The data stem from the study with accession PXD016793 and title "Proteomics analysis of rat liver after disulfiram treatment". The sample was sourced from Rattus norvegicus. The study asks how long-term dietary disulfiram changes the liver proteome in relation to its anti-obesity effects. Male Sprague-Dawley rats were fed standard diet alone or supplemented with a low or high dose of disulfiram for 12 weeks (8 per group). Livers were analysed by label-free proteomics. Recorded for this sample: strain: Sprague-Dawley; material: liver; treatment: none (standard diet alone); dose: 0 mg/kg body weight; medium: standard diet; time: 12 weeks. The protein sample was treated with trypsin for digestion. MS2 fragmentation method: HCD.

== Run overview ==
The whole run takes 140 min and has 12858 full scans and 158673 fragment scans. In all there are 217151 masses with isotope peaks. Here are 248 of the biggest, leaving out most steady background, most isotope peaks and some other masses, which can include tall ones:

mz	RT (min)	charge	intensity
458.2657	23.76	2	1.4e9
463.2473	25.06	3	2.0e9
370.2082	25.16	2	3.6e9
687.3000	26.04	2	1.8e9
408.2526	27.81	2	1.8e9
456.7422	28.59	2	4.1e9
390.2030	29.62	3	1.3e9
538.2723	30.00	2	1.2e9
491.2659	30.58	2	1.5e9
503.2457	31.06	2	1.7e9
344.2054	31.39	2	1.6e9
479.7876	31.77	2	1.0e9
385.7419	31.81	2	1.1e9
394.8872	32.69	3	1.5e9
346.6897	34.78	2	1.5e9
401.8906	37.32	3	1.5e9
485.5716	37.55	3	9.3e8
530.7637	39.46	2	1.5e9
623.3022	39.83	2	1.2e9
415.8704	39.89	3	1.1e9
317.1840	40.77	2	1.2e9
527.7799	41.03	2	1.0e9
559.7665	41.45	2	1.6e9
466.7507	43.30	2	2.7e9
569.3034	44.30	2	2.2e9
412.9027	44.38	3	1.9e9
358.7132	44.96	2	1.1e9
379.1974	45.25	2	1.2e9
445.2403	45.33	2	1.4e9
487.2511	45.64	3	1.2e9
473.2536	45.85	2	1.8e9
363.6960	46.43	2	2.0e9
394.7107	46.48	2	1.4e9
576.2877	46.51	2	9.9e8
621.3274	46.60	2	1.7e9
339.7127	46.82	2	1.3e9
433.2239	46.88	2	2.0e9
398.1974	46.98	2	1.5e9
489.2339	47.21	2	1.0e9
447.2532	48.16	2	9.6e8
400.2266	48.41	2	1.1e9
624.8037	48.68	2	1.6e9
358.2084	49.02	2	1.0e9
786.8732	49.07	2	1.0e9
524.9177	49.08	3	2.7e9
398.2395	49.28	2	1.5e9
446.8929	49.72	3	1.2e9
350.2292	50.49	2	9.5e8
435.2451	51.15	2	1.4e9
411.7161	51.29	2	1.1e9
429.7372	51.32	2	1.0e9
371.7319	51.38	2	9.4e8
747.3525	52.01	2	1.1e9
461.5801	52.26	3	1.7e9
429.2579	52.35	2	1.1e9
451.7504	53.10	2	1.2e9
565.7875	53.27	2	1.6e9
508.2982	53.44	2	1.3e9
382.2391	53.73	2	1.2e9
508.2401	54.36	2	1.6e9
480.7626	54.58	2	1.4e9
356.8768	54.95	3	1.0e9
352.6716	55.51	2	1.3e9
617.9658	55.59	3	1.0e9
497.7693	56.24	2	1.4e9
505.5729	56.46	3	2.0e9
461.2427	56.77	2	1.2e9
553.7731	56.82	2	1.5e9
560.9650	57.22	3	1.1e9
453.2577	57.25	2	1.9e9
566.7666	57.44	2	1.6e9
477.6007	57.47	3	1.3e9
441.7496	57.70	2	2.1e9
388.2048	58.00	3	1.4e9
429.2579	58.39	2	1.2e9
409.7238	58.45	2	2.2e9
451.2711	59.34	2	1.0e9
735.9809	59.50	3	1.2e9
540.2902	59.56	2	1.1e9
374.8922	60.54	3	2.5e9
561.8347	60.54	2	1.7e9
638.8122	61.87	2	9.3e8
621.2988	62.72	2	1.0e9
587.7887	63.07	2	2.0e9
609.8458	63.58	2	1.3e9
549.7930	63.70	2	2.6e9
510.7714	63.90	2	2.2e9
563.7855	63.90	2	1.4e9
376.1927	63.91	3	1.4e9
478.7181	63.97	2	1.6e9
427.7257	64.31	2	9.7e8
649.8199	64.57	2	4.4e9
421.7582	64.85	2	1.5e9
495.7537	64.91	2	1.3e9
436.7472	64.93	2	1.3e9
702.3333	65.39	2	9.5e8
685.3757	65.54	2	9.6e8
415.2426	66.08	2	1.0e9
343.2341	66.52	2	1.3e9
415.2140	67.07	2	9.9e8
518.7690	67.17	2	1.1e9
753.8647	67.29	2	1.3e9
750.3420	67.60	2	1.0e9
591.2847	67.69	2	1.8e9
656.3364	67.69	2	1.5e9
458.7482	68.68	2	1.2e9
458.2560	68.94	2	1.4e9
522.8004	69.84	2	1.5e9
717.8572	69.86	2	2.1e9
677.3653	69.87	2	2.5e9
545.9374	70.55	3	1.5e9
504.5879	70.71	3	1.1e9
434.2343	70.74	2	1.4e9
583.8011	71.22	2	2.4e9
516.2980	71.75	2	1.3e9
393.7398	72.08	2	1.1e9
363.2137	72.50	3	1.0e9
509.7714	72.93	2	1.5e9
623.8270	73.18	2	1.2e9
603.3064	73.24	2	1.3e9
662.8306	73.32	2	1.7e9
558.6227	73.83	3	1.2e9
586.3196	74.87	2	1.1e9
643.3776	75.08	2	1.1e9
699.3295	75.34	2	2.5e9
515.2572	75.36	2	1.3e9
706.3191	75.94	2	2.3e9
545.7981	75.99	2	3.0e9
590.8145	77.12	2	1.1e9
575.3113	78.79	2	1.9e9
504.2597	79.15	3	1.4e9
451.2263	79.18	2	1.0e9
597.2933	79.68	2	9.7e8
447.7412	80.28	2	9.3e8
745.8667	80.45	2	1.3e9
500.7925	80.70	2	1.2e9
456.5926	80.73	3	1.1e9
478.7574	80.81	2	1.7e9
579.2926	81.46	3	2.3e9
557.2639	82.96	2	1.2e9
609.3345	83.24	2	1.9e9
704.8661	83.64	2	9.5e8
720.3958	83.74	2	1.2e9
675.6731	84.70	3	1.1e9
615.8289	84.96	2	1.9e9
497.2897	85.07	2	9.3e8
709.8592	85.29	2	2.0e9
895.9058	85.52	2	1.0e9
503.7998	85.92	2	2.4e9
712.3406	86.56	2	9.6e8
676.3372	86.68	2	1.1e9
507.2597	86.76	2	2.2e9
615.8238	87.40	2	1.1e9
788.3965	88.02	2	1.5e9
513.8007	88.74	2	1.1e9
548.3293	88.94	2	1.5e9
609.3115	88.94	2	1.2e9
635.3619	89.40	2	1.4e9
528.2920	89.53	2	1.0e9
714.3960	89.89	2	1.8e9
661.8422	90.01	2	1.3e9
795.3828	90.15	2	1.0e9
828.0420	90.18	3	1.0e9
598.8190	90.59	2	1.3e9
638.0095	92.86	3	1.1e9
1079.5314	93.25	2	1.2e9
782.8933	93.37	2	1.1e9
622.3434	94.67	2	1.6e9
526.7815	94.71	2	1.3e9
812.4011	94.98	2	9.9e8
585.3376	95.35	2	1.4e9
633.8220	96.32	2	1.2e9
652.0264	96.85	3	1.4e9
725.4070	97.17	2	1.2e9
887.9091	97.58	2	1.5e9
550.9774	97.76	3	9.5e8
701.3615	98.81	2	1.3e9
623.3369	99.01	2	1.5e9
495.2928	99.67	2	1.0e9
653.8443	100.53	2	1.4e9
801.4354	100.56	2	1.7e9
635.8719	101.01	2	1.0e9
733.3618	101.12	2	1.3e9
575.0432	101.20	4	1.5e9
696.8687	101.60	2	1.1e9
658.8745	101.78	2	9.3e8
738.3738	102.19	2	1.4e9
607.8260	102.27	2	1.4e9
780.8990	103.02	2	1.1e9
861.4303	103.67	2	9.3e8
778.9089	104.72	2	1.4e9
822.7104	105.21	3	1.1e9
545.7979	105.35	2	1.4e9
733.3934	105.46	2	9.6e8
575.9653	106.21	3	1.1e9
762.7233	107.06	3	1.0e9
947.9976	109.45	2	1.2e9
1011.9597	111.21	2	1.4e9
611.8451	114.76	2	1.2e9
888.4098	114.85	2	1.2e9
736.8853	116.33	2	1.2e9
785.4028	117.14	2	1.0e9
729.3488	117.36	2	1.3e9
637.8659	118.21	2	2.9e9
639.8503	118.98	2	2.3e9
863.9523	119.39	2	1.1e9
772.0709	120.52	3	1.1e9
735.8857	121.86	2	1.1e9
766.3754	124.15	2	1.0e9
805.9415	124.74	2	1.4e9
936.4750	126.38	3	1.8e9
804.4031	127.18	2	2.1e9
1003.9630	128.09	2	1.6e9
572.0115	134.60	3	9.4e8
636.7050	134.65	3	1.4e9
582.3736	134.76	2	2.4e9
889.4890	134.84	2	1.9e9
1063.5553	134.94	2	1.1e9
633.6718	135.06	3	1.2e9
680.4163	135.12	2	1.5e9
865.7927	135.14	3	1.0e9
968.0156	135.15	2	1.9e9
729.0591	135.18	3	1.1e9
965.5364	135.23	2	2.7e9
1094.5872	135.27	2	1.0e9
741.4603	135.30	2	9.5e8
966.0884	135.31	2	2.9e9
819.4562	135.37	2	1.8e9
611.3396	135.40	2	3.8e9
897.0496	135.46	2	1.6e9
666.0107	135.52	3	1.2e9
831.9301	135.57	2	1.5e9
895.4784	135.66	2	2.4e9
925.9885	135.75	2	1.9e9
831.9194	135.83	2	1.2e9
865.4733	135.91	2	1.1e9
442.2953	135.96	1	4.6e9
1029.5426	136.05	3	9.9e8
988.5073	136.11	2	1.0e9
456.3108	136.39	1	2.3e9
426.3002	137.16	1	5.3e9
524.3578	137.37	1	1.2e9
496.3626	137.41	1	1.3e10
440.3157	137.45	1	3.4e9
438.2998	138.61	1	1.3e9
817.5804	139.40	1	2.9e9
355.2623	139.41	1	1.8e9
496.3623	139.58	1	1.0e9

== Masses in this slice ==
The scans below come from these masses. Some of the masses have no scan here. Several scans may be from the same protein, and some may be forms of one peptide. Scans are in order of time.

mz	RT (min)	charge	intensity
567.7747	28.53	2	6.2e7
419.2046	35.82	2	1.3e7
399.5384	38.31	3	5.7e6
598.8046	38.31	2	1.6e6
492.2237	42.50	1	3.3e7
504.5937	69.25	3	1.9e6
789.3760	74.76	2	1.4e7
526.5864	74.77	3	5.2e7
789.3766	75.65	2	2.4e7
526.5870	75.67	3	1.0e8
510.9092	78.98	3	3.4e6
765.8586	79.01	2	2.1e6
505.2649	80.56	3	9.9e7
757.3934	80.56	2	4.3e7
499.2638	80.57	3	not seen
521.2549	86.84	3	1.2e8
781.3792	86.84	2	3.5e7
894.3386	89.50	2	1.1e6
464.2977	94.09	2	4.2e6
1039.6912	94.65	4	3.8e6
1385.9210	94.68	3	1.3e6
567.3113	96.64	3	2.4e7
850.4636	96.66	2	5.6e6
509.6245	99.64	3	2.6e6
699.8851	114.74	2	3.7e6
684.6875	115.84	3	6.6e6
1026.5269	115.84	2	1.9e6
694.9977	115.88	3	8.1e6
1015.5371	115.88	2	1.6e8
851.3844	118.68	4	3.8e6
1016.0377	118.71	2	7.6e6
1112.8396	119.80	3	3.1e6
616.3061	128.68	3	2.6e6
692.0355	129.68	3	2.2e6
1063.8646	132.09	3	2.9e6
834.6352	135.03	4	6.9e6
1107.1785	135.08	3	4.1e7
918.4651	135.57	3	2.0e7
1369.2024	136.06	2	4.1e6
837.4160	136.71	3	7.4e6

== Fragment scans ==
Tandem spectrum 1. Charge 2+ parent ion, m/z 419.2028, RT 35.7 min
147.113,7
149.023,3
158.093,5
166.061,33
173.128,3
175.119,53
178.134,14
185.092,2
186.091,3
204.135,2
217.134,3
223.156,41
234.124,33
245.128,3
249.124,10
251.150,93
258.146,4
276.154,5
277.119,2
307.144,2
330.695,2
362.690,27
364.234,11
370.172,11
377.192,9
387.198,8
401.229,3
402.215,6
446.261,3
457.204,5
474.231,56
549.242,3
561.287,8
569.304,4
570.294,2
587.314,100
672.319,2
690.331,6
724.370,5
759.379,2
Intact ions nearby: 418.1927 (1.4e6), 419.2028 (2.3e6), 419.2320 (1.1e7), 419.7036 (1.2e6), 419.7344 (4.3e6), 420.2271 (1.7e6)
Interpreted peaks: a2 = 249.124, y5 = 561.287, y1 = 147.113, y6 = 690.331, y2 = 276.154, y2-H2O = 258.146, y4 = 446.261, b2 = 277.119, y6-H2O = 672.319
Putative IDs:
* FEDAVEK (confidence 90%)
From: Coatomer subunit alpha (Copa, G3V6T1)
Likely interfering peptide: LHISPDR/2 at m/z 419.23, with y1 = 175.119, b2 = 251.150, b3 = 364.234, y3 = 387.198, y4 = 474.231, y5 = 587.314, y6 = 724.370

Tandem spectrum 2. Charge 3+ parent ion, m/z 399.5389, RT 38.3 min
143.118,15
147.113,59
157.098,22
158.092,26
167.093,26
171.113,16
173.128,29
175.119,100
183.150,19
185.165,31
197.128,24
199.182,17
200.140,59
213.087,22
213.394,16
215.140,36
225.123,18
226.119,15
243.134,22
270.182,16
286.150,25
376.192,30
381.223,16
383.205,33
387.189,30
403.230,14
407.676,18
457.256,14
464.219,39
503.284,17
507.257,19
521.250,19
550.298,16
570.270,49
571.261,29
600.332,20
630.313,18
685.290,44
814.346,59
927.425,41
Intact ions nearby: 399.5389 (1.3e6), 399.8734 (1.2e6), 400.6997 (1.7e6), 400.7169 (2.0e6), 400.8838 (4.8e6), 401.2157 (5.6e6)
Interpreted peaks: y1 = 175.119, y6 = 814.346, y4 = 570.270, y7 = 927.425, y7 2+ = 464.219, y3 = 376.192, y1-NH3 = 158.092, y6 2+ = 407.676, b3 = 270.182, b2 = 171.113, a2 = 143.118
Putative IDs:
* LGVIEDH[+57.0215]SNR (confidence 75%)
* none of these (confidence 25%)
From: Endoplasmin (Hsp90b1, Q66HD0), if the peptide is right

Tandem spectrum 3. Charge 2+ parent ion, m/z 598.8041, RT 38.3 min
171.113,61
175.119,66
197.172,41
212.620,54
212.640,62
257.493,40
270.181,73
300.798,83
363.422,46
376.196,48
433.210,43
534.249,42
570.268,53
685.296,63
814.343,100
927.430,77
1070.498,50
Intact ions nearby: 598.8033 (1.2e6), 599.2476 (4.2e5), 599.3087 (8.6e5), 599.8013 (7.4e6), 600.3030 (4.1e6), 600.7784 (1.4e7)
Interpreted peaks: y6 = 814.343, y7 = 927.430, b3 = 270.181, y1 = 175.119, y5 = 685.296, b2 = 171.113, y4 = 570.268, y3 = 376.196
Putative IDs:
* LGVIEDH[+57.0215]SNR (confidence 70%)
* none of these (confidence 30%)
From: Endoplasmin (Hsp90b1, Q66HD0), if the peptide is right

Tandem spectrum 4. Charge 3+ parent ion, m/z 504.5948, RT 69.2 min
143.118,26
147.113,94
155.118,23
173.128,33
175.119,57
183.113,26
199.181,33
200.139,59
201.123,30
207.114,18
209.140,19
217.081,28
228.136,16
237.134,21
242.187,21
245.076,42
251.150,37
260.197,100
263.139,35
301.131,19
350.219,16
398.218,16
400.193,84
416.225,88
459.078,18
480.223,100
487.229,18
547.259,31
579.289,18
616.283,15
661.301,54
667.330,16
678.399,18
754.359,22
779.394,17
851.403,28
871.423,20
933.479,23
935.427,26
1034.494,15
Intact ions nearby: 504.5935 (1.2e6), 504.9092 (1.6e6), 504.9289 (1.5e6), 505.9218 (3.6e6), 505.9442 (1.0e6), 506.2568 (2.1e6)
Interpreted peaks: y4 = 480.223, y4-CH4SO = 416.225, a2 = 200.139, y1 = 175.119, y9 = 935.427, b9 = 933.479, y9-CH4SO = 871.423, y5 = 579.289, b6 = 678.399, b2 = 228.136, int(LHV) = 350.219, y10 = 1034.494
Putative IDs:
* NLLHVTD[-18.0106]TGVGM[+15.9949]TR (confidence 50%)
* NLLHVTDT[-18.0106]GVGM[+15.9949]TR (confidence 30%)
* NLLHVT[-18.0106]DTGVGM[+15.9949]TR (confidence 5%)
The doubt is over which residue is modified.
From: Endoplasmin (Hsp90b1, Q66HD0)

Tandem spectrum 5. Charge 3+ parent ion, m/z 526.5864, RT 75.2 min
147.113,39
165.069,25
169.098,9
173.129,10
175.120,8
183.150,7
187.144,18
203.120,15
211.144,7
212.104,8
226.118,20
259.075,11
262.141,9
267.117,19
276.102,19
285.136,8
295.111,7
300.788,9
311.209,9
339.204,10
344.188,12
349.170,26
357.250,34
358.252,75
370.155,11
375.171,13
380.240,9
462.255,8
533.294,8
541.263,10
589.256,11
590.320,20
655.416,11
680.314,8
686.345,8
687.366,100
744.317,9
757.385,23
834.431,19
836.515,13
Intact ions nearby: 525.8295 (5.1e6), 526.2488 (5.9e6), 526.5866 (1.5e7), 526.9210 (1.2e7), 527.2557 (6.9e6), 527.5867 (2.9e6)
Interpreted peaks: y7 = 687.366, y1 = 147.113, y3 = 349.170, int(PGA) = 226.118, y6 = 590.320, b2 = 276.102, y8 = 834.431, b3 = 375.171, y7 2+ = 344.188, int(MTH) = 370.155, b5-H2O = 589.256, b2-NH3 = 259.075, int(PGAISD) = 541.263, int(PGAI) = 339.204, b6 = 744.317, y2 = 262.141, y4 = 462.255, y5 = 533.294, b6-CH4SO = 680.314, b2-CH4SO = 212.104, int(HF) = 285.136
Putative IDs:
* M[+15.9949]QVMTHFPGAISDK (confidence 99%)
From: D-beta-hydroxybutyrate dehydrogenase, mitochondrial (Bdh1, P29147)

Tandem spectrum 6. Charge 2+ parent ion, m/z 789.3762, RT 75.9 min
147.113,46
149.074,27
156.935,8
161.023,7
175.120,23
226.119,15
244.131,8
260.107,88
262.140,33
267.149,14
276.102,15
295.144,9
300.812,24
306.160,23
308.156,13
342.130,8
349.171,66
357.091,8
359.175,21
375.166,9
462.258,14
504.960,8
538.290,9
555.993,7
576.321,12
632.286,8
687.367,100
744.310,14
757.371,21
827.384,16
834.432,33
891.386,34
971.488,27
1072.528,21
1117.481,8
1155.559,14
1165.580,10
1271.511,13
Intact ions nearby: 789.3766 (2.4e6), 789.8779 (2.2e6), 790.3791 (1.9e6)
Same neutral mass as scan 5, at another charge. A modification may sit on another residue here, which would move the fragments between the two sites. Recurring here: that scan's b6, y1, y2, y3, y4, y7 and y8.
Interpreted peaks: y7 = 687.367, b2 = 260.107, y3 = 349.171, y1 = 147.113, b7 = 891.386, y2 = 262.140, y8 = 834.432, y9 = 971.488, y10 = 1072.528, b3 = 359.175, b7-CH4SO = 827.384, int(PGA) = 226.119, b6 = 744.310, y4 = 462.258, b11-CH4SO = 1165.580, y2-H2O = 244.131
Putative IDs:
* MQVM[+15.9949]THFPGAISDK (confidence 98%)
From: D-beta-hydroxybutyrate dehydrogenase, mitochondrial (Bdh1, P29147)

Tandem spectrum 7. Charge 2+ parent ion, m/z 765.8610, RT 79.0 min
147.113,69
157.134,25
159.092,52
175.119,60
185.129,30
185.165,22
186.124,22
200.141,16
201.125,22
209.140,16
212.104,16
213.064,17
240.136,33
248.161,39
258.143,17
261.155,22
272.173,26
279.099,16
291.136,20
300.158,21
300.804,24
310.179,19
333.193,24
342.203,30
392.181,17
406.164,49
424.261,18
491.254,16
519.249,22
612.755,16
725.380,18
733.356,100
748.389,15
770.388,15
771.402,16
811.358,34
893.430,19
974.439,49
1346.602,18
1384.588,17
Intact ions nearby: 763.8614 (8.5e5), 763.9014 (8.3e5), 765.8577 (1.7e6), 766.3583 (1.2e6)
Interpreted peaks: y1 = 147.113, immonium W = 159.092, y7 = 974.439, y6 = 811.358, b2 = 185.129, a2 = 157.134, y2 = 333.193, b3 = 300.158, y10 = 1346.602, b11 = 1384.588
Putative IDs:
* IADEKYN[+0.9840]DTFWK (confidence 90%)
From: Endoplasmin (Hsp90b1, Q66HD0)

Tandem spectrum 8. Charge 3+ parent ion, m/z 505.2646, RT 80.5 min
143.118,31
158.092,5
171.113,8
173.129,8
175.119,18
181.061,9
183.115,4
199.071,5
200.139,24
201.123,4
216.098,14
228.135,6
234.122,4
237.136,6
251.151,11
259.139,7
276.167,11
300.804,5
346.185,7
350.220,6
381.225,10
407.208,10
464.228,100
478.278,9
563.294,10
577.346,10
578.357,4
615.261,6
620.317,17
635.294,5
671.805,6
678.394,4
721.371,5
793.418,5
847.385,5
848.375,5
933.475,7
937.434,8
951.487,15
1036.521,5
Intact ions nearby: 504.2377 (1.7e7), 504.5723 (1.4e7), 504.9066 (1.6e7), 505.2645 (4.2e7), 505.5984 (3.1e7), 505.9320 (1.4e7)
Interpreted peaks: y4 = 464.228, a2 = 200.139, y1 = 175.119, y6 = 620.317, b9 = 951.487, y2 = 276.167, int(LH) = 251.151, y5 = 563.294, y3 = 407.208, b5 = 577.346, b4 = 478.278, int(VT-CO) = 173.129, y9 = 937.434, b9-H2O = 933.475, y2-NH3 = 259.139, b2 = 228.135, int(LHV) = 350.220, int(HV) = 237.136, y10 = 1036.521, y1-NH3 = 158.092, b7 = 793.418, y7 = 721.371, int(VT-H2O) = 183.115, b6 = 678.394, int(VT) = 201.123
Putative IDs:
* NLLHVTDTGVGMTR (confidence 99%)
From: Endoplasmin (Hsp90b1, Q66HD0)

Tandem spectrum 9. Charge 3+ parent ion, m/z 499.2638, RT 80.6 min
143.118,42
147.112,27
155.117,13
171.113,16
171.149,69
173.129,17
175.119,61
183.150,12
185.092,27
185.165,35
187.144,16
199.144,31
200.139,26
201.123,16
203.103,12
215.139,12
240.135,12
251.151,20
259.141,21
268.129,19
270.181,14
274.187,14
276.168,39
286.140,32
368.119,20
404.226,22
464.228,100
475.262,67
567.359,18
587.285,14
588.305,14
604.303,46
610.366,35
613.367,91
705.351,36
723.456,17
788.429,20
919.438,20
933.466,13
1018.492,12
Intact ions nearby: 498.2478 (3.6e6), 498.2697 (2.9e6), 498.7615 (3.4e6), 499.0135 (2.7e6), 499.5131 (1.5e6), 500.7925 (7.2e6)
Interpreted peaks: y4 = 464.228, y1 = 175.119, y2 = 276.168, a2 = 200.139, y2-NH3 = 259.141, y9 = 919.438, b9 = 933.466, y10 = 1018.492
Putative IDs:
* NLLHVTD[-18.0106]TGVGMTR (confidence 20%)
* NLLHVT[-18.0106]DTGVGMTR (confidence 10%)
* NLLHVTDT[-18.0106]GVGMTR (confidence 10%)
* none of these (confidence 60%)
The doubt is over which residue is modified.
From: Endoplasmin (Hsp90b1, Q66HD0), if the peptide is right

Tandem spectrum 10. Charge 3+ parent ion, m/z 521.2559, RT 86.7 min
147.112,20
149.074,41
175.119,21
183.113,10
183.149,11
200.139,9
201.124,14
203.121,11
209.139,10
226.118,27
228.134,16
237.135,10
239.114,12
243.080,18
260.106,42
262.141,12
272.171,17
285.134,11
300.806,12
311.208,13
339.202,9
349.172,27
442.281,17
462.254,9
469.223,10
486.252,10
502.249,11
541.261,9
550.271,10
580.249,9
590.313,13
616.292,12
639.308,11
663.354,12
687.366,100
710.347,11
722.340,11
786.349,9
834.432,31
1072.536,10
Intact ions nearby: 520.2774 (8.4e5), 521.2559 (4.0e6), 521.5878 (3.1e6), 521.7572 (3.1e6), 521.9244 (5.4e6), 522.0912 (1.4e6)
Compared with scan 5, the neutral mass is about 15.99 Da lighter. Shared peaks include scan 5's y1, y2, y3, y4, y6, y7 and y8. Moved by the same mass: that scan's b2 to 260.106.
Interpreted peaks: y7 = 687.366, b2 = 260.106, y8 = 834.432, int(PGA) = 226.118, y3 = 349.172, y1 = 147.112, b2-NH3 = 243.080, int(QV) = 228.134, int(IS) = 201.124, y6 = 590.313, y2 = 262.141, int(TH) = 239.114, int(HF) = 285.134, int(VMTH) = 469.223, int(IS-H2O) = 183.113, y9 2+ = 486.252, y10 = 1072.536, int(PGAISD) = 541.261, y4 = 462.254, int(PGAI) = 339.202, int(QV-CO) = 200.139
Putative IDs:
* MQVMTHFPGAISDK (confidence 99%)
From: D-beta-hydroxybutyrate dehydrogenase, mitochondrial (Bdh1, P29147)

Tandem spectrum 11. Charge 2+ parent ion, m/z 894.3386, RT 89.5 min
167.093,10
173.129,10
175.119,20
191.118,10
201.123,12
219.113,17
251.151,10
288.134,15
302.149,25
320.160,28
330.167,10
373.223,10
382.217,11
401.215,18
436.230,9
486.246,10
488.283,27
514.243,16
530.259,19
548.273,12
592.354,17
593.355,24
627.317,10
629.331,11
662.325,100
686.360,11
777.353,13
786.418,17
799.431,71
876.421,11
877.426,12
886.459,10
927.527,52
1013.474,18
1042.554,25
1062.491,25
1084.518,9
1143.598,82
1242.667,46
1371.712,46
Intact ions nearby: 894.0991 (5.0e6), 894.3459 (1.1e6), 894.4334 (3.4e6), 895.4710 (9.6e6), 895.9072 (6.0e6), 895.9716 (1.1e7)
Interpreted peaks: y10 = 1062.491
Putative IDs:
* DDEVDVDGTVEEDLGK, carrying an iron(III) ion in place of three protons (+52.911 Da) at an undetermined site (confidence 40%)
* none of these (confidence 60%)
From: Endoplasmin (Hsp90b1, Q66HD0), if the peptide is right

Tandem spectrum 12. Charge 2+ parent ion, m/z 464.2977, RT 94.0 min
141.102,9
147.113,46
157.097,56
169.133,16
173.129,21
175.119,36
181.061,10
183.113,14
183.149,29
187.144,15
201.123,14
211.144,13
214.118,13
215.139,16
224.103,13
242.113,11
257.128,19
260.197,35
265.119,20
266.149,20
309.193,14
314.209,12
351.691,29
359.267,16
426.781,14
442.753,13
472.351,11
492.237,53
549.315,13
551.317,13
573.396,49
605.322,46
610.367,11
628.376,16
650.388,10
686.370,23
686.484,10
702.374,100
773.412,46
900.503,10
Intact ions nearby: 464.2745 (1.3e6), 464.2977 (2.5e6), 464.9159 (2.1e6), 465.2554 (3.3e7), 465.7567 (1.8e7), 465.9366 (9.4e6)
Interpreted peaks: y5 = 573.396, y1 = 147.113, y2 = 260.197, y3 = 359.267, y8-H2O 2+ = 426.781, a3 = 214.118, b6-H2O = 551.317, b3-H2O = 224.103, int(TLV) = 314.209, b3 = 242.113, y4 = 472.351, b7-H2O = 650.388, y6 = 686.484
Putative IDs:
* GT[-18.0106]TITLVLK (confidence 50%)
* GTT[-18.0106]ITLVLK (confidence 35%)
The doubt is over which residue is modified.
From: Endoplasmin (Hsp90b1, Q66HD0)

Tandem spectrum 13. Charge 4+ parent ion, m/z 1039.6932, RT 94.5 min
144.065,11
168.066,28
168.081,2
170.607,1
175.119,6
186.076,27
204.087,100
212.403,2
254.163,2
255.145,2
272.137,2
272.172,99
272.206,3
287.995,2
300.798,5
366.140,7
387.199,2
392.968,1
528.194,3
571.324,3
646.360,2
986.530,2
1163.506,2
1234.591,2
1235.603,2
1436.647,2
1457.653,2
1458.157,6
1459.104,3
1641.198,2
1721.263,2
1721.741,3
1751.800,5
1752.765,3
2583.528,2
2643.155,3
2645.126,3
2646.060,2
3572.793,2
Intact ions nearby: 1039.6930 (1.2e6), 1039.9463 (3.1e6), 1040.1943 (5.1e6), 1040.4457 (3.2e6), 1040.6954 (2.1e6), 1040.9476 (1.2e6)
Interpreted peaks: HexNAc oxonium = 204.087, y2 = 272.172, HexNAc-2H2O oxonium = 168.066, HexNAc-H2O oxonium = 186.076, HexNAc fragment oxonium = 144.065, HexHexNAc oxonium = 366.140, y1 = 175.119, Y1 2+ isotope = 1458.157, y15 = 1751.800, Hex2HexNAc oxonium = 528.194, y5 = 571.324, y11 isotope = 1235.603, y13 = 1436.647, y11 = 1234.591, Y4 2+ = 1721.263, y2-H2O = 254.163, Y1 2+ = 1457.653, y3 = 387.199, y2-NH3 = 255.145
Putative IDs:
* HNNDTQHIWESDSNEFSVIADPR plus an N-glycan near 1445 Da; its composition is open (confidence 90%)
From: Endoplasmin (Hsp90b1, Q66HD0)

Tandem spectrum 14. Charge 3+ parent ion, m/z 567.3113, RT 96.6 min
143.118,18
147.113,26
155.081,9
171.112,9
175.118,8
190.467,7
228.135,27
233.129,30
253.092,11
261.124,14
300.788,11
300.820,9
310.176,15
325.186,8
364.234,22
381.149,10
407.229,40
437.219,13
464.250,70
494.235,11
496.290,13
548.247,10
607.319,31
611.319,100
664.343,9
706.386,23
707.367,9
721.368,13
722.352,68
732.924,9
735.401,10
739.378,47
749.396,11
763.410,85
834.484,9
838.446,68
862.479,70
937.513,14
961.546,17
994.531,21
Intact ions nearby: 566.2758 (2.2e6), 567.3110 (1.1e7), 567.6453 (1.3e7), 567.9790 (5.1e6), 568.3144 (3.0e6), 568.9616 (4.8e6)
Interpreted peaks: y5 = 611.319, b7 = 763.410, b8 = 862.479, y4 = 464.250, y7 = 838.446, y6-NH3 = 722.352, y6 = 739.378, y3 = 407.229, b5 = 607.319, int(PY-CO) = 233.129, int(QV) = 228.135, y1 = 147.113, b6 = 706.386, b3 = 364.234, y9 = 994.531, b9 = 961.546, y2 = 310.176, y8 = 937.513, int(PY) = 261.124, int(HD) = 253.092, int(LHDQ) = 494.235, int(HDQ) = 381.149, a8 = 834.484, int(GP) = 155.081
Putative IDs:
* LLHDQVGVVQFGPYK (confidence 99%)
From: Coatomer subunit alpha (Copa, G3V6T1)

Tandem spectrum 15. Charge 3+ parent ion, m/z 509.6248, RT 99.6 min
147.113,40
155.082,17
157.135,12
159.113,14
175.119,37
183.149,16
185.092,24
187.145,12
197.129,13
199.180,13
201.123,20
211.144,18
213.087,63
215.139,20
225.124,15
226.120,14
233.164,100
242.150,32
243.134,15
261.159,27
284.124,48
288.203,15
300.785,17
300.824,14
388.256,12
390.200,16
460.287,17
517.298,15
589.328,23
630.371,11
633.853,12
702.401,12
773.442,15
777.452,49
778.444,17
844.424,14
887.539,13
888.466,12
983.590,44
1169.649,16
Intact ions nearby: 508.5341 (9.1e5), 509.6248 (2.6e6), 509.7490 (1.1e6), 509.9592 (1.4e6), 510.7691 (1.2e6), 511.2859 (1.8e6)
Interpreted peaks: a2 = 233.164, int(PDA) = 284.124, y9 = 983.590, y1 = 147.113, b2 = 261.159, y5 = 589.328, y4 = 460.287, y11 = 1169.649, y7 = 773.442, y12 2+ = 633.853
Putative IDs:
* LFPDAPLALEANKK (confidence 99%)
From: Interleukin enhancer-binding factor 3 (Ilf3, Q9JIL3)

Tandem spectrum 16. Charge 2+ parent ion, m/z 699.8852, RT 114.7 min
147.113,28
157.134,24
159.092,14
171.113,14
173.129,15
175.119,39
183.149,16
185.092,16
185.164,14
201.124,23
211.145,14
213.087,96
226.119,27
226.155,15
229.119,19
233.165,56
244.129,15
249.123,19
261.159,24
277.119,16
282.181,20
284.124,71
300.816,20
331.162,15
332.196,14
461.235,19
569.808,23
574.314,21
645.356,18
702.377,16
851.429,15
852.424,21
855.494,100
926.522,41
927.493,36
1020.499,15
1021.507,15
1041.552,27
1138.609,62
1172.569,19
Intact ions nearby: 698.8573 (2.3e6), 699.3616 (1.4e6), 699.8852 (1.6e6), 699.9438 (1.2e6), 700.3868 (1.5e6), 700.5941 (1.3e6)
Compared with scan 15, the neutral mass is about 128.10 Da lighter. The peaks in common include that scan's b2 and y1. Shifted by that mass: scan 15's y4 to 332.196 (y3 here), y5 to 461.235 (y4 here), y7 to 645.356 (y6 here), y9 to 855.494 (y8 here), y11 to 1041.552 (y10 here).
Interpreted peaks: y8 = 855.494, int(PD) = 213.087, int(PDA) = 284.124, b11 = 1138.609, a2 = 233.165, y9 = 926.522, y1 = 147.113, y10 = 1041.552, b2 = 261.159, y11 2+ = 569.808, y5 = 574.314, int(APL) = 282.181, y4 = 461.235, y6 = 645.356, int(PD-CO) = 185.092, int(PL-CO) = 183.149, y2-NH3 = 244.129, int(PL) = 211.145, y3 = 332.196
Putative IDs:
* LFPDAPLALEANK (confidence 99%)
From: Interleukin enhancer-binding factor 3 (Ilf3, Q9JIL3)

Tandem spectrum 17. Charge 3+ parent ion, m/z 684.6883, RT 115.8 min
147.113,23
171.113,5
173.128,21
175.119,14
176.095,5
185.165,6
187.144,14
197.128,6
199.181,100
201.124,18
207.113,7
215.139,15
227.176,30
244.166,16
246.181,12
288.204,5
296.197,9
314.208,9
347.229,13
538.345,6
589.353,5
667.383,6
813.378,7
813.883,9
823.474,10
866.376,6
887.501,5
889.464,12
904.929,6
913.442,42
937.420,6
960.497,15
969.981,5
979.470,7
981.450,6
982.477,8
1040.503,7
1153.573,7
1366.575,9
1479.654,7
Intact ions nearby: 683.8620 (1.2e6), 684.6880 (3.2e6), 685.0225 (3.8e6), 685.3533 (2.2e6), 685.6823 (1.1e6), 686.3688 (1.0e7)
Interpreted peaks: a2 = 199.181, y17 2+ = 913.442, b2 = 227.176, y1 = 147.113, int(IS-CO) = 173.128, int(IS) = 201.124, int(LT) = 215.139, y9 = 960.497, int(LT-CO) = 187.144, y3 = 347.229, y2 = 246.181, y8 = 889.464, b3 = 314.208, y15 2+ isotope = 813.883, b3-H2O = 296.197, y15 2+ = 813.378, b9 = 979.470, y17-NH3 2+ = 904.929, int(LT-H2O) = 197.128, y5 = 589.353, y18 2+ = 969.981
Putative IDs:
* LISLTDENALAGNEELTVK and a sodium ion in place of a proton (+21.982 Da), position not fixed by the fragments (confidence 90%)
From: Endoplasmin (Hsp90b1, Q66HD0)

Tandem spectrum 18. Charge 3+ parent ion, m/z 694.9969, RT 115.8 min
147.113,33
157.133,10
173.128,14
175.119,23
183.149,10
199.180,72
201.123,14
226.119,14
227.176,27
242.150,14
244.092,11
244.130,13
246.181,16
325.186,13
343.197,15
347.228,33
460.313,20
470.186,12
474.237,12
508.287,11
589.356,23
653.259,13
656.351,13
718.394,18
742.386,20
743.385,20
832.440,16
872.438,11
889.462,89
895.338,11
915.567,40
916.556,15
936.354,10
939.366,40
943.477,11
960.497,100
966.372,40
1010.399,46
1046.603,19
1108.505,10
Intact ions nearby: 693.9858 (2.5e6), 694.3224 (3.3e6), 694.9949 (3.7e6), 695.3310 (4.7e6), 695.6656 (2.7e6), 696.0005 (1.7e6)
Against scan 17, the neutral mass is about 30.93 Da heavier. The peaks in common include that scan's b2, y1, y2, y3, y5, y8 and y9. Moved by the same mass: scan 17's b9 to 1010.399.
Interpreted peaks: y9 = 960.497, y8 = 889.462, a2 = 199.180, b9 = 1010.399, b8 = 939.366, y1 = 147.113, y3 = 347.228, b2 = 227.176, y5 = 589.356, y4 = 460.313, y6 = 718.394, y7 = 832.440, y2 = 246.181, int(LAG) = 242.150, int(IS-CO) = 173.128, int(IS) = 201.123, y9-NH3 = 943.477, y8-NH3 = 872.438, int(EN) = 244.092
Putative IDs:
* LISLTDENALAGNEELTVK with an iron(III) ion in place of three protons (+52.911 Da) (unlocalised) (confidence 90%)
From: Endoplasmin (Hsp90b1, Q66HD0)

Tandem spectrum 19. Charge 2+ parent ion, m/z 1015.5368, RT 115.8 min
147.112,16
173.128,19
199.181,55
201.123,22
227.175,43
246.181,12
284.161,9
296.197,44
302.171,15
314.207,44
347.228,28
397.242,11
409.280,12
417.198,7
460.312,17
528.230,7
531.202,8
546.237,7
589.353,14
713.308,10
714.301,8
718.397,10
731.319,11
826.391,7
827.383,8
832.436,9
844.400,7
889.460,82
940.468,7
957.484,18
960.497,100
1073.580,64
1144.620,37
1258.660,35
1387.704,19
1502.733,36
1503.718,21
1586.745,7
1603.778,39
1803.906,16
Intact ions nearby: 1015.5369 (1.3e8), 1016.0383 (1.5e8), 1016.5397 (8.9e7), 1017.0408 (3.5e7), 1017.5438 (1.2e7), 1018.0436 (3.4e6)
Against scan 17, this peptide measures about 21.98 Da lighter. Recurring here: scan 17's b2, b3, y1, y2, y3, y5, y8 and y9. Shifted by that mass: scan 17's b9 to 957.484.
Interpreted peaks: y9 = 960.497, y8 = 889.460, y10 = 1073.580, a2 = 199.181, b3-H2O = 296.197, b3 = 314.207, b2 = 227.175, y15 = 1603.778, y11 = 1144.620, y14 = 1502.733, y12 = 1258.660, y3 = 347.228, int(IS) = 201.123, y13 = 1387.704, int(IS-CO) = 173.128, b9 = 957.484, y4 = 460.312, y1 = 147.112, y17 = 1803.906, int(SLT) = 302.171, y5 = 589.353, y2 = 246.181, b4-H2O = 409.280, y6 = 718.397, y7 = 832.436, int(SLT-H2O) = 284.161, b9-NH3 = 940.468, y15-NH3 = 1586.745, int(SLTD) = 417.198
Putative IDs:
* LISLTDENALAGNEELTVK (confidence 99%)
From: Endoplasmin (Hsp90b1, Q66HD0)

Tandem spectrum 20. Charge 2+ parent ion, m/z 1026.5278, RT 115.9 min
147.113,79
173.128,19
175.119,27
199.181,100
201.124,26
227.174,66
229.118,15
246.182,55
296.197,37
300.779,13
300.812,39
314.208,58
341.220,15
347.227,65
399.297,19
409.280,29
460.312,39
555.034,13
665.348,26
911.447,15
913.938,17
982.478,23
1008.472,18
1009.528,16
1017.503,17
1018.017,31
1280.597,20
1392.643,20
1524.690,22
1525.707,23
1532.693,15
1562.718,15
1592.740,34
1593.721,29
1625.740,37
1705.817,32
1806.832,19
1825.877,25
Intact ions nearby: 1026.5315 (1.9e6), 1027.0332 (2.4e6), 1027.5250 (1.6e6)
The same neutral mass as scan 17, in a different charge state and at about the same time. A modification may sit on another residue here, which would move the fragments between the two sites. Recurring here: scan 17's b2, b3, y1, y2 and y3.
Interpreted peaks: a2 = 199.181, y1 = 147.113, b2 = 227.174, y3 = 347.227, b3 = 314.208, y2 = 246.182, y4 = 460.312, y15 = 1625.740, b3-H2O = 296.197, b15 = 1592.740, b16 = 1705.817, p-NH3 2+ = 1018.017, b4-H2O = 409.280, int(IS) = 201.124, y17 = 1825.877, y9 = 982.478, y14 = 1524.690, y13-NH3 = 1392.643, int(IS-CO) = 173.128, p-H2O 2+ = 1017.503, y8 = 911.447
Putative IDs:
* LISLTDENALAGNEELTVK with a sodium ion in place of a proton (+21.982 Da) (unlocalised) (confidence 90%)
From: Endoplasmin (Hsp90b1, Q66HD0)

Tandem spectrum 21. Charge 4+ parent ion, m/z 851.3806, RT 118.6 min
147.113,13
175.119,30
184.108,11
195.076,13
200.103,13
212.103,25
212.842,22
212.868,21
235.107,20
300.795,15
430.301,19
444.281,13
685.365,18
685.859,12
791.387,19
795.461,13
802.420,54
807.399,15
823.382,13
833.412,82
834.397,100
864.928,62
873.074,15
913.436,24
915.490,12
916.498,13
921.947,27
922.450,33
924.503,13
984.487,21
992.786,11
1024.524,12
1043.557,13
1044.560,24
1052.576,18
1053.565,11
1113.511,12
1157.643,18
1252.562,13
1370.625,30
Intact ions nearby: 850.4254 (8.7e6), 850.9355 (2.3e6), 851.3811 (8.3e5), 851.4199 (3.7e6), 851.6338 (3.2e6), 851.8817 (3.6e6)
Interpreted peaks: y14 2+ = 864.928, y15 2+ isotope = 922.450, y1 = 175.119, y15 2+ = 921.947, b2 = 212.103, y15-NH3 2+ = 913.436, y13-H2O 2+ = 807.399, b2-NH3 = 195.076, y18 2+ = 1113.511, a2 = 184.108
Putative IDs:
* NPTDAC[+57.0215]QLNYDMHNPFDIC[+57.0215]AASYRPIYR (confidence 60%)
* none of these (confidence 40%)
From: Coatomer subunit alpha (Copa, G3V6T1), if the peptide is right

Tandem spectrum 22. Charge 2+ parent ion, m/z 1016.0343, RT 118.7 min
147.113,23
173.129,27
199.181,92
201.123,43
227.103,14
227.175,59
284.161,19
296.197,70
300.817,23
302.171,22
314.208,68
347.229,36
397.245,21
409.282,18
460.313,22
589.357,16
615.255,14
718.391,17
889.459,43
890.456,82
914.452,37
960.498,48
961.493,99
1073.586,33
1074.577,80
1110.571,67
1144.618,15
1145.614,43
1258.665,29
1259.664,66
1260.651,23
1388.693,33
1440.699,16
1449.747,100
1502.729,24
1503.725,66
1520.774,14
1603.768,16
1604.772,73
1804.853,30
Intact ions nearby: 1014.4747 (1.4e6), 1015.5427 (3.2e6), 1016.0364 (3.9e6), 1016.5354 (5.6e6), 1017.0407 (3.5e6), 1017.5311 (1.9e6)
Against scan 19, this peptide measures about 1.00 Da heavier. Recurring here: that scan's y3, y4, y5, y6, y8, y9, y10 and y11. Shifted by that mass: scan 19's y12 to 1259.664, y13 to 1388.693, y14 to 1503.725, y15 to 1604.772.
Interpreted peaks: a2 = 199.181, y15 = 1604.772, b3-H2O = 296.197, b3 = 314.208, y14 = 1503.725, y12 = 1259.664, b2 = 227.175, y9 = 960.498, y8 = 889.459, int(IS) = 201.123, y3 = 347.229, y10 = 1073.586, y13 = 1388.693, int(IS-CO) = 173.129, y1 = 147.113, int(SLT) = 302.171, y4 = 460.313, int(SLT-H2O) = 284.161, b4-H2O = 409.282, y6 = 718.391, y5 = 589.357, y11 = 1144.618
Putative IDs:
* LISLTDEN[+0.9840]ALAGNEELTVK (confidence 75%)
* LISLTDENALAGN[+0.9840]EELTVK (confidence 15%)
The doubt is over which residue is modified.
From: Endoplasmin (Hsp90b1, Q66HD0)

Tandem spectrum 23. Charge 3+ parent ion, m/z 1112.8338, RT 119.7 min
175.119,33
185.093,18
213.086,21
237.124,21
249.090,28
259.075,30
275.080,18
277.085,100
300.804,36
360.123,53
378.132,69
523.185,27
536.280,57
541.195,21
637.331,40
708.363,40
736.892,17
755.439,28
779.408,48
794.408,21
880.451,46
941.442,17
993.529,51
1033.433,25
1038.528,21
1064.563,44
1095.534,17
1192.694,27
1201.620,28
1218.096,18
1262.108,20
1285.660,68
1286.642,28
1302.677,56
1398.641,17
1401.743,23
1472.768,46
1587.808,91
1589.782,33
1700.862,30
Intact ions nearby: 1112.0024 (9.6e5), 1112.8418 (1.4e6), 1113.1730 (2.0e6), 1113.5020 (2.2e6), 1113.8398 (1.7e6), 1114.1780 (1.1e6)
Interpreted peaks: b2 = 277.085, y15 = 1587.808, b3 = 378.132, y12-NH3 = 1285.660, y4 = 536.280, y12 = 1302.677, b3-H2O = 360.123, y9 = 993.529, y7 = 779.408, y8 = 880.451, y14 = 1472.768, y10 = 1064.563, y5 = 637.331, y6 = 708.363, y1 = 175.119, b2-H2O = 259.075, y11 = 1201.620, a2 = 249.090, b4-H2O = 523.185, y13 = 1401.743, y15 2+ = 794.408, b4 = 541.195, b2-CH4SO = 213.086, int(C[+57.0215]N) = 275.080, y24 2+ = 1218.096, y21 2+ = 1095.534, y14 2+ = 736.892, y27 2+ = 1398.641
Putative IDs:
* M[+15.9949]ETYC[+57.0215]NSGSTDTSSVIN[+0.9840]AVTHALTAATPYTR (confidence 99%)
From: D-beta-hydroxybutyrate dehydrogenase, mitochondrial (Bdh1, P29147)

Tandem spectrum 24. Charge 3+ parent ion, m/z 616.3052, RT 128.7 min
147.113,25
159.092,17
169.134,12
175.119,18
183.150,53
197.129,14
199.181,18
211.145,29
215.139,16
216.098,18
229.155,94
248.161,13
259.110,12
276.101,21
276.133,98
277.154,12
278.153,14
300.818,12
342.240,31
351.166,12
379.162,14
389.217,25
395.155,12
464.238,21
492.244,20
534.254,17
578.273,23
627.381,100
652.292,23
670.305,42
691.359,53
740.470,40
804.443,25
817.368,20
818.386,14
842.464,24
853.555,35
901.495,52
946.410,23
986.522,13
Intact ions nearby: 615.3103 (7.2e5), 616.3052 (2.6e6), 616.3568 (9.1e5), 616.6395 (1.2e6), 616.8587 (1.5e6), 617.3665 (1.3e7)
Interpreted peaks: y5 = 691.359, y7 = 901.495, b6 = 670.305, y1 = 147.113, y6 = 804.443, b6-H2O = 652.292, y4 = 578.273, b8 = 946.410, b7 = 817.368, int(EKEF) = 534.254, immonium W = 159.092, y2 = 278.153, b4-H2O = 395.155
Putative IDs:
* [-18.0106]-EATEKEFEPLLNWMK (confidence 70%)
* none of these (confidence 30%)
From: Endoplasmin (Hsp90b1, Q66HD0), if the peptide is right

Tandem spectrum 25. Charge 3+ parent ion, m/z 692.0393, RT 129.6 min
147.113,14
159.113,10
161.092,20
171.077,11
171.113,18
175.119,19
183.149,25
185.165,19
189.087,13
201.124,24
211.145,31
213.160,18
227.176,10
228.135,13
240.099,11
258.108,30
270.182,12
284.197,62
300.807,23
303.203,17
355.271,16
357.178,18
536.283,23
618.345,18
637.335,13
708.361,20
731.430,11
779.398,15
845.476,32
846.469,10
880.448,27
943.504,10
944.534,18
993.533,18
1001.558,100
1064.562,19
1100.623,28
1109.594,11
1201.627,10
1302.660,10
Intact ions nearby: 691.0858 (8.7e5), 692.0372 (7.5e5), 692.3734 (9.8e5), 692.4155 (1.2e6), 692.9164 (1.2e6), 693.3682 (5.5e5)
Against scan 23, the neutral mass is about 1262.38 Da lighter. Recurring here: that scan's y5, y6, y7, y8, y9, y10, y11 and y12.
Interpreted peaks: b3-H2O = 258.108, y8 = 880.448, y4 = 536.283, a2 = 161.092, y6 = 708.361, y1 = 175.119, y10 = 1064.562, y9 = 993.533, b4-H2O = 357.178, y7 = 779.398, y5 = 637.335, b2 = 189.087, b2-H2O = 171.077, y12 = 1302.660, y11 = 1201.627, y18 2+ = 943.504
Putative IDs:
* TSSVINAVTHALTAATPYTR (confidence 99%)
From: D-beta-hydroxybutyrate dehydrogenase, mitochondrial (Bdh1, P29147)

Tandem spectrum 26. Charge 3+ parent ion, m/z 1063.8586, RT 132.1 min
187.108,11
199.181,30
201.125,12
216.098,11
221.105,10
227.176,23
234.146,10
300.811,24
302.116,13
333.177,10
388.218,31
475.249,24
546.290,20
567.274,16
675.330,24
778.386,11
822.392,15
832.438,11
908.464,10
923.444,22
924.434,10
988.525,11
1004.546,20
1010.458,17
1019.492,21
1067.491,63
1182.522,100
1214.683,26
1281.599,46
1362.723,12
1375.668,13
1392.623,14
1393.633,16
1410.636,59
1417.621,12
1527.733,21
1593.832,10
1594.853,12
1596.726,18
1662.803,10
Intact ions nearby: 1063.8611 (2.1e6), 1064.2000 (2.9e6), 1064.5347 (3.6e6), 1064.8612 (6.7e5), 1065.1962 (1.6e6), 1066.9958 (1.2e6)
Interpreted peaks: y12 = 1182.522, y11 = 1067.491, y14 = 1410.636, y13 = 1281.599, y4 = 388.218, a2 = 199.181, b12 = 1214.683, y5 = 475.249, y7 = 675.330, b2 = 227.176, y9 = 923.444, y6 = 546.290, b10 = 1004.546, y16 = 1596.726, y14-NH3 = 1393.633, y8 = 822.392, y14-H2O = 1392.623, int(SQ) = 216.098, b16-NH3 2+ = 832.438, int(SV) = 187.108, b15 = 1593.832, y2 = 234.146
Putative IDs:
* LISQTGPVHAPIFTMSVEVDGSTFEASGPSK (confidence 90%)
From: Interleukin enhancer-binding factor 3 (Ilf3, Q9JIL3)

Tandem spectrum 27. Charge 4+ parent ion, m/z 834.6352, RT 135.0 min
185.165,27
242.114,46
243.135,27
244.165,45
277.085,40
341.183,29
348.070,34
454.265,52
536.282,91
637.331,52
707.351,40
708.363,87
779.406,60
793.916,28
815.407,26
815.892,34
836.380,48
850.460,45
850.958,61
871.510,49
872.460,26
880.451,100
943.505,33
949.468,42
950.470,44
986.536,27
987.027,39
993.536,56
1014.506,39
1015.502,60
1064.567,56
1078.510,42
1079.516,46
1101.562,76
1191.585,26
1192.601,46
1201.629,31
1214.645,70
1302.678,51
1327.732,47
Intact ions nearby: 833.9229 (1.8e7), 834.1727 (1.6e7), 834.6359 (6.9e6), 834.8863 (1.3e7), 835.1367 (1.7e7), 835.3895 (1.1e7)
Relative to scan 23, this peptide measures about 0.97 Da lighter. Recurring here: that scan's y5, y6, y7, y8, y9, y10, y11 and y12. Moved by the same mass, divided by the ion's charge: that scan's y15 2+ to 793.916.
Interpreted peaks: y8 = 880.451, y4 = 536.282, y6 = 708.363, y16 2+ isotope = 850.958, y7 = 779.406, y10 = 1064.567, y9 = 993.536, y5 = 637.331, y12 = 1302.678, y16 2+ = 850.460, b2 = 277.085, y19 2+ = 987.027, y18 2+ = 943.505, y11 = 1201.629, int(AATP) = 341.183, y15 2+ = 793.916
Putative IDs:
* M[+15.9949]ETYC[+57.0215]NSGSTDTSSVINAVTHALTAATPYTR (confidence 90%)
From: D-beta-hydroxybutyrate dehydrogenase, mitochondrial (Bdh1, P29147)

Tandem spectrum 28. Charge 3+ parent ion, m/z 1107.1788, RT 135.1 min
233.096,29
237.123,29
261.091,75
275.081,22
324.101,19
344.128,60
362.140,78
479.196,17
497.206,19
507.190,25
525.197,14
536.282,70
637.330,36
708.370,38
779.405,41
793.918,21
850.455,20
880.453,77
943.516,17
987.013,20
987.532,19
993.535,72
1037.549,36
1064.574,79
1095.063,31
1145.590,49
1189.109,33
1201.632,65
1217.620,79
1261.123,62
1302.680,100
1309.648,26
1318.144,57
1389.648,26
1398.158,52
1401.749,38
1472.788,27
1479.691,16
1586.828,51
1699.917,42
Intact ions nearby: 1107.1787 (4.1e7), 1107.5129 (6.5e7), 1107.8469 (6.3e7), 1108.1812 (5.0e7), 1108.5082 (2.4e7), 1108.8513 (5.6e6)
Relative to scan 27, this peptide measures about 16.00 Da lighter. The peaks in common include that scan's y8, y9, y10, y11, y12, y15 2+, y16 2+ and y18 2+. Moved by the same mass: scan 27's b2 to 261.091.
Interpreted peaks: y12 = 1302.680, y10 = 1064.574, y24 2+ = 1217.620, b3 = 362.140, y8 = 880.453, b2 = 261.091, y9 = 993.535, y4 = 536.282, y11 = 1201.632, y25 2+ = 1261.123, b3-H2O = 344.128, y26 2+ = 1318.144, y27 2+ = 1398.158, y15 = 1586.828, y22 2+ = 1145.590, y16 = 1699.917, y7 = 779.405, y6 = 708.370, y13 = 1401.749, y5 = 637.330, y20 2+ = 1037.549, y23 2+ = 1189.109, y21 2+ = 1095.063, a2 = 233.096, y14 = 1472.788, y26-NH3 2+ = 1309.648, y27-NH3 2+ = 1389.648, b4-H2O = 507.190, int(C[+57.0215]N) = 275.081, y15 2+ = 793.918, y16 2+ = 850.455, a4 = 497.206, int(YC[+57.0215]) = 324.101, y18 2+ = 943.516, y28 2+ = 1479.691, b4 = 525.197
Putative IDs:
* METYC[+57.0215]NSGSTDTSSVINAVTHALTAATPYTR (confidence 99%)
From: D-beta-hydroxybutyrate dehydrogenase, mitochondrial (Bdh1, P29147)

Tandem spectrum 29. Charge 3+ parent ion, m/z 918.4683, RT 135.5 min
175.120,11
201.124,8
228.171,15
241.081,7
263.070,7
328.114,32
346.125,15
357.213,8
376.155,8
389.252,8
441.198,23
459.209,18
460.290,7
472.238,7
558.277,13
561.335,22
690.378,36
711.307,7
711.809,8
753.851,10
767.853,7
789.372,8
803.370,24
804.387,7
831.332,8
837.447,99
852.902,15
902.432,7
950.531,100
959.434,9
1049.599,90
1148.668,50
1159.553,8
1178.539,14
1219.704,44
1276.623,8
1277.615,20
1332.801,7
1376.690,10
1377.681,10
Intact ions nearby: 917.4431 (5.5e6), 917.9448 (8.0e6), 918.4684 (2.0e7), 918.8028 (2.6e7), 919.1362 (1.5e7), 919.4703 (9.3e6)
Interpreted peaks: y8 = 950.531, y7 = 837.447, y9 = 1049.599, y10 = 1148.668, y11 = 1219.704, y6 = 690.378, b14 2+ = 803.370, y5 = 561.335, b15 2+ = 852.902, b2 = 228.171, y1 = 175.120, b8 = 959.434, b3 = 357.213, int(TV) = 201.124, int(M[+15.9949]DL) = 376.155, b10 = 1159.553, b7 = 831.332, b12 2+ isotope = 711.809, y3 = 389.252, b16 2+ = 902.432, y12 = 1332.801, y4 = 460.290, b12 2+ = 711.307, b13 2+ = 767.853, b4 = 472.238, int(M[+15.9949]D) = 263.070
Putative IDs:
* VKEDEDDKTVM[+15.9949]DLAVVLFETATLR (confidence 99%)
From: Endoplasmin (Hsp90b1, Q66HD0)

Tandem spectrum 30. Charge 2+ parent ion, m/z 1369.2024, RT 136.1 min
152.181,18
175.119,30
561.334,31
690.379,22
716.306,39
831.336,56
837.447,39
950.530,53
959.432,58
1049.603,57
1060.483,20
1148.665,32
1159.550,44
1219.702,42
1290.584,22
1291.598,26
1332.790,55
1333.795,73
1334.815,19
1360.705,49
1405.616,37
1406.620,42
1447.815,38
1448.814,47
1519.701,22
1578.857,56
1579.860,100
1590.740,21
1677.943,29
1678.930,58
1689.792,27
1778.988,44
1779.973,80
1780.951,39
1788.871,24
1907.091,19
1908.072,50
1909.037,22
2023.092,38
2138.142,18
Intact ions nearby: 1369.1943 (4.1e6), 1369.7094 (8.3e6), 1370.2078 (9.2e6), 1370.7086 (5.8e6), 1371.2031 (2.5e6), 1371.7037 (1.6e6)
Compared with scan 29, the neutral mass is about 15.99 Da lighter. Recurring here: that scan's y5, y6, y7, y8, y9, y10, y11 and y12.
Interpreted peaks: y14 isotope = 1579.860, y12 isotope = 1333.795, b8 = 959.432, y9 = 1049.603, b7 = 831.336, y14 = 1578.857, y12 = 1332.790, y8 = 950.530, y13 isotope = 1448.814, y16 = 1778.988, b10 = 1159.550, b12 isotope = 1406.620, y11 = 1219.702, b6 = 716.306, y7 = 837.447, y13 = 1447.815, b12 = 1405.616, y10 = 1148.665, y5 = 561.334, y1 = 175.119, y15 = 1677.943, b11 isotope = 1291.598, y6 = 690.379, b11 = 1290.584, b9 = 1060.483
Putative IDs:
* VKEDEDDKTVMDLAVVLFETATLR (confidence 99%)
From: Endoplasmin (Hsp90b1, Q66HD0)

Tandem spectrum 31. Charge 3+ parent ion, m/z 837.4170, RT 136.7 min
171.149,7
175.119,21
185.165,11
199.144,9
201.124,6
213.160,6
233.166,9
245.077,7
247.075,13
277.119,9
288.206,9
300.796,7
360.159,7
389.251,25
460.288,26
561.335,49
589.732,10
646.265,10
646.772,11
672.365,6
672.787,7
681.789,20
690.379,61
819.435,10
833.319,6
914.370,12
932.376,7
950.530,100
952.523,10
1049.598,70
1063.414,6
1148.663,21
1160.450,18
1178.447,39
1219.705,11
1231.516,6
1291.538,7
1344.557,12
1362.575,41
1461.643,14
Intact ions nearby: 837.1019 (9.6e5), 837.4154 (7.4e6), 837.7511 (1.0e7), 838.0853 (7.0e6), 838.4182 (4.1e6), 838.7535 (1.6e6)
Relative to scan 30, the neutral mass is about 227.16 Da lighter. Recurring here: that scan's y1, y5, y6, y8, y9, y10 and y11. Shifted by that mass: scan 30's b9 to 833.319 (b7 here), b10 to 932.376 (b8 here), b11 to 1063.414 (b9 here), b12 to 1178.447 (b10 here).
Interpreted peaks: y8 = 950.530, y9 = 1049.598, y6 = 690.379, y5 = 561.335, b12 = 1362.575, b10 = 1178.447, y4 = 460.288, y3 = 389.251, y1 = 175.119, y10 = 1148.663, b12 2+ = 681.789, b10-H2O = 1160.450, b13 = 1461.643, int(MD) = 247.075, b12-H2O = 1344.557, b8-H2O = 914.370, b11 2+ isotope = 646.772, y11 = 1219.705, int(VL-CO) = 185.165, b11 2+ = 646.265, y7-H2O = 819.435, b10 2+ = 589.732, y2 = 288.206, int(FE) = 277.119, int(VV) = 199.144, b8 = 932.376, b12-H2O 2+ = 672.787, b11 = 1291.538, int(MDL) = 360.159, b2 = 245.077, int(VV-CO) = 171.149, b7 = 833.319, b9 = 1063.414, y6-H2O = 672.365, int(VL) = 213.160, int(TV) = 201.124
Putative IDs:
* EDEDDKTVMDLAVVLFETATLR (confidence 99%)
From: Endoplasmin (Hsp90b1, Q66HD0)

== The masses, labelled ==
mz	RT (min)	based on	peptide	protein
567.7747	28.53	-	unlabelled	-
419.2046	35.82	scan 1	FEDAVEK	Copa
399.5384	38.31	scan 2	LGVIEDH[+57.0215]SNR (uncertain)	Hsp90b1, if the peptide is right
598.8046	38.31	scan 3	LGVIEDH[+57.0215]SNR (uncertain)	Hsp90b1, if the peptide is right
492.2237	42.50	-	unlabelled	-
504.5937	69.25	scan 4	NLLHVTD[-18.0106]TGVGM[+15.9949]TR (site uncertain)	Hsp90b1
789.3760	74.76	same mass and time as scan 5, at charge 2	M[+15.9949]QVMTHFPGAISDK	Bdh1
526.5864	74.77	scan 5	M[+15.9949]QVMTHFPGAISDK	Bdh1
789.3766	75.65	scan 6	MQVM[+15.9949]THFPGAISDK	Bdh1
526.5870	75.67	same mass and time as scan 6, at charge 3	MQVM[+15.9949]THFPGAISDK	Bdh1
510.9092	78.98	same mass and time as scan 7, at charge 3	IADEKYN[+0.9840]DTFWK	Hsp90b1
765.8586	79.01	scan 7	IADEKYN[+0.9840]DTFWK	Hsp90b1
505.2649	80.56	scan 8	NLLHVTDTGVGMTR	Hsp90b1
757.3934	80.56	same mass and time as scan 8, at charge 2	NLLHVTDTGVGMTR	Hsp90b1
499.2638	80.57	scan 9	NLLHVTD[-18.0106]TGVGMTR (only a guess)	Hsp90b1, if the peptide is right
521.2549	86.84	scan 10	MQVMTHFPGAISDK	Bdh1
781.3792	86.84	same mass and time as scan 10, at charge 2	MQVMTHFPGAISDK	Bdh1
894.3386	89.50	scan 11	DDEVDVDGTVEEDLGK with an iron(III) ion in place of three protons (+52.911 Da) (unlocalised) (only a guess)	Hsp90b1, if the peptide is right
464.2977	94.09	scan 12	GT[-18.0106]TITLVLK (site uncertain)	Hsp90b1
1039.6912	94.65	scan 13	HNNDTQHIWESDSNEFSVIADPR, glycosylated (about 1445 Da of glycan, composition uncertain)	Hsp90b1
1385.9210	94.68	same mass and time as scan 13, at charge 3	HNNDTQHIWESDSNEFSVIADPR plus an N-glycan near 1445 Da; its composition is open	Hsp90b1
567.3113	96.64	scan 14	LLHDQVGVVQFGPYK	Copa
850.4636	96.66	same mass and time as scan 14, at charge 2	LLHDQVGVVQFGPYK	Copa
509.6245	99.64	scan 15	LFPDAPLALEANKK	Ilf3
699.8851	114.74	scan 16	LFPDAPLALEANK	Ilf3
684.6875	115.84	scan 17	LISLTDENALAGNEELTVK, carrying a sodium ion in place of a proton (+21.982 Da) at an undetermined site	Hsp90b1
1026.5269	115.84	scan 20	LISLTDENALAGNEELTVK, carrying a sodium ion in place of a proton (+21.982 Da) at an undetermined site	Hsp90b1
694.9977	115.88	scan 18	LISLTDENALAGNEELTVK + an iron(III) ion in place of three protons (+52.911 Da) (site open)	Hsp90b1
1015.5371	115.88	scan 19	LISLTDENALAGNEELTVK	Hsp90b1
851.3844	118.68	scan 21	NPTDAC[+57.0215]QLNYDMHNPFDIC[+57.0215]AASYRPIYR (uncertain)	Copa, if the peptide is right
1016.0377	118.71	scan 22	LISLTDEN[+0.9840]ALAGNEELTVK (site uncertain)	Hsp90b1
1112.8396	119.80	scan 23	M[+15.9949]ETYC[+57.0215]NSGSTDTSSVIN[+0.9840]AVTHALTAATPYTR	Bdh1
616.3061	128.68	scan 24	[-18.0106]-EATEKEFEPLLNWMK (uncertain)	Hsp90b1, if the peptide is right
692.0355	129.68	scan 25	TSSVINAVTHALTAATPYTR	Bdh1
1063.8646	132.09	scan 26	LISQTGPVHAPIFTMSVEVDGSTFEASGPSK	Ilf3
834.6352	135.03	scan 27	M[+15.9949]ETYC[+57.0215]NSGSTDTSSVINAVTHALTAATPYTR	Bdh1
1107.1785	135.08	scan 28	METYC[+57.0215]NSGSTDTSSVINAVTHALTAATPYTR	Bdh1
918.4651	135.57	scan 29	VKEDEDDKTVM[+15.9949]DLAVVLFETATLR	Hsp90b1
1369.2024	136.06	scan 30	VKEDEDDKTVMDLAVVLFETATLR	Hsp90b1
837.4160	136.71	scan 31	EDEDDKTVMDLAVVLFETATLR	Hsp90b1

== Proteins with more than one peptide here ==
- Scans 1 and 14: 2 peptides of Coatomer subunit alpha (Copa, G3V6T1). These scans cover residues 945-959 and 1025-1031 of its 1227 residues. Scan 21 may belong here too.
- Scans 4, 7, 8, 12, 13, 17, 18, 19, 20, 22, 29, 30 and 31: 7 peptides of Endoplasmin (Hsp90b1, Q66HD0). These scans cover residues 117-135, 143-156, 215-237, 244-252, 475-486 and 701-724 of its 804 residues. Scans 2, 3, 9, 11 and 24 may belong here too.
- Scans 5, 6, 10, 23, 25, 27 and 28: 3 peptides of D-beta-hydroxybutyrate dehydrogenase, mitochondrial (Bdh1, P29147). These scans cover residues 284-314 and 326-339 of its 343 residues.
- Scans 15, 16 and 26: 3 peptides of Interleukin enhancer-binding factor 3 (Ilf3, Q9JIL3). These scans cover residues 420-450 and 588-601 of its 897 residues.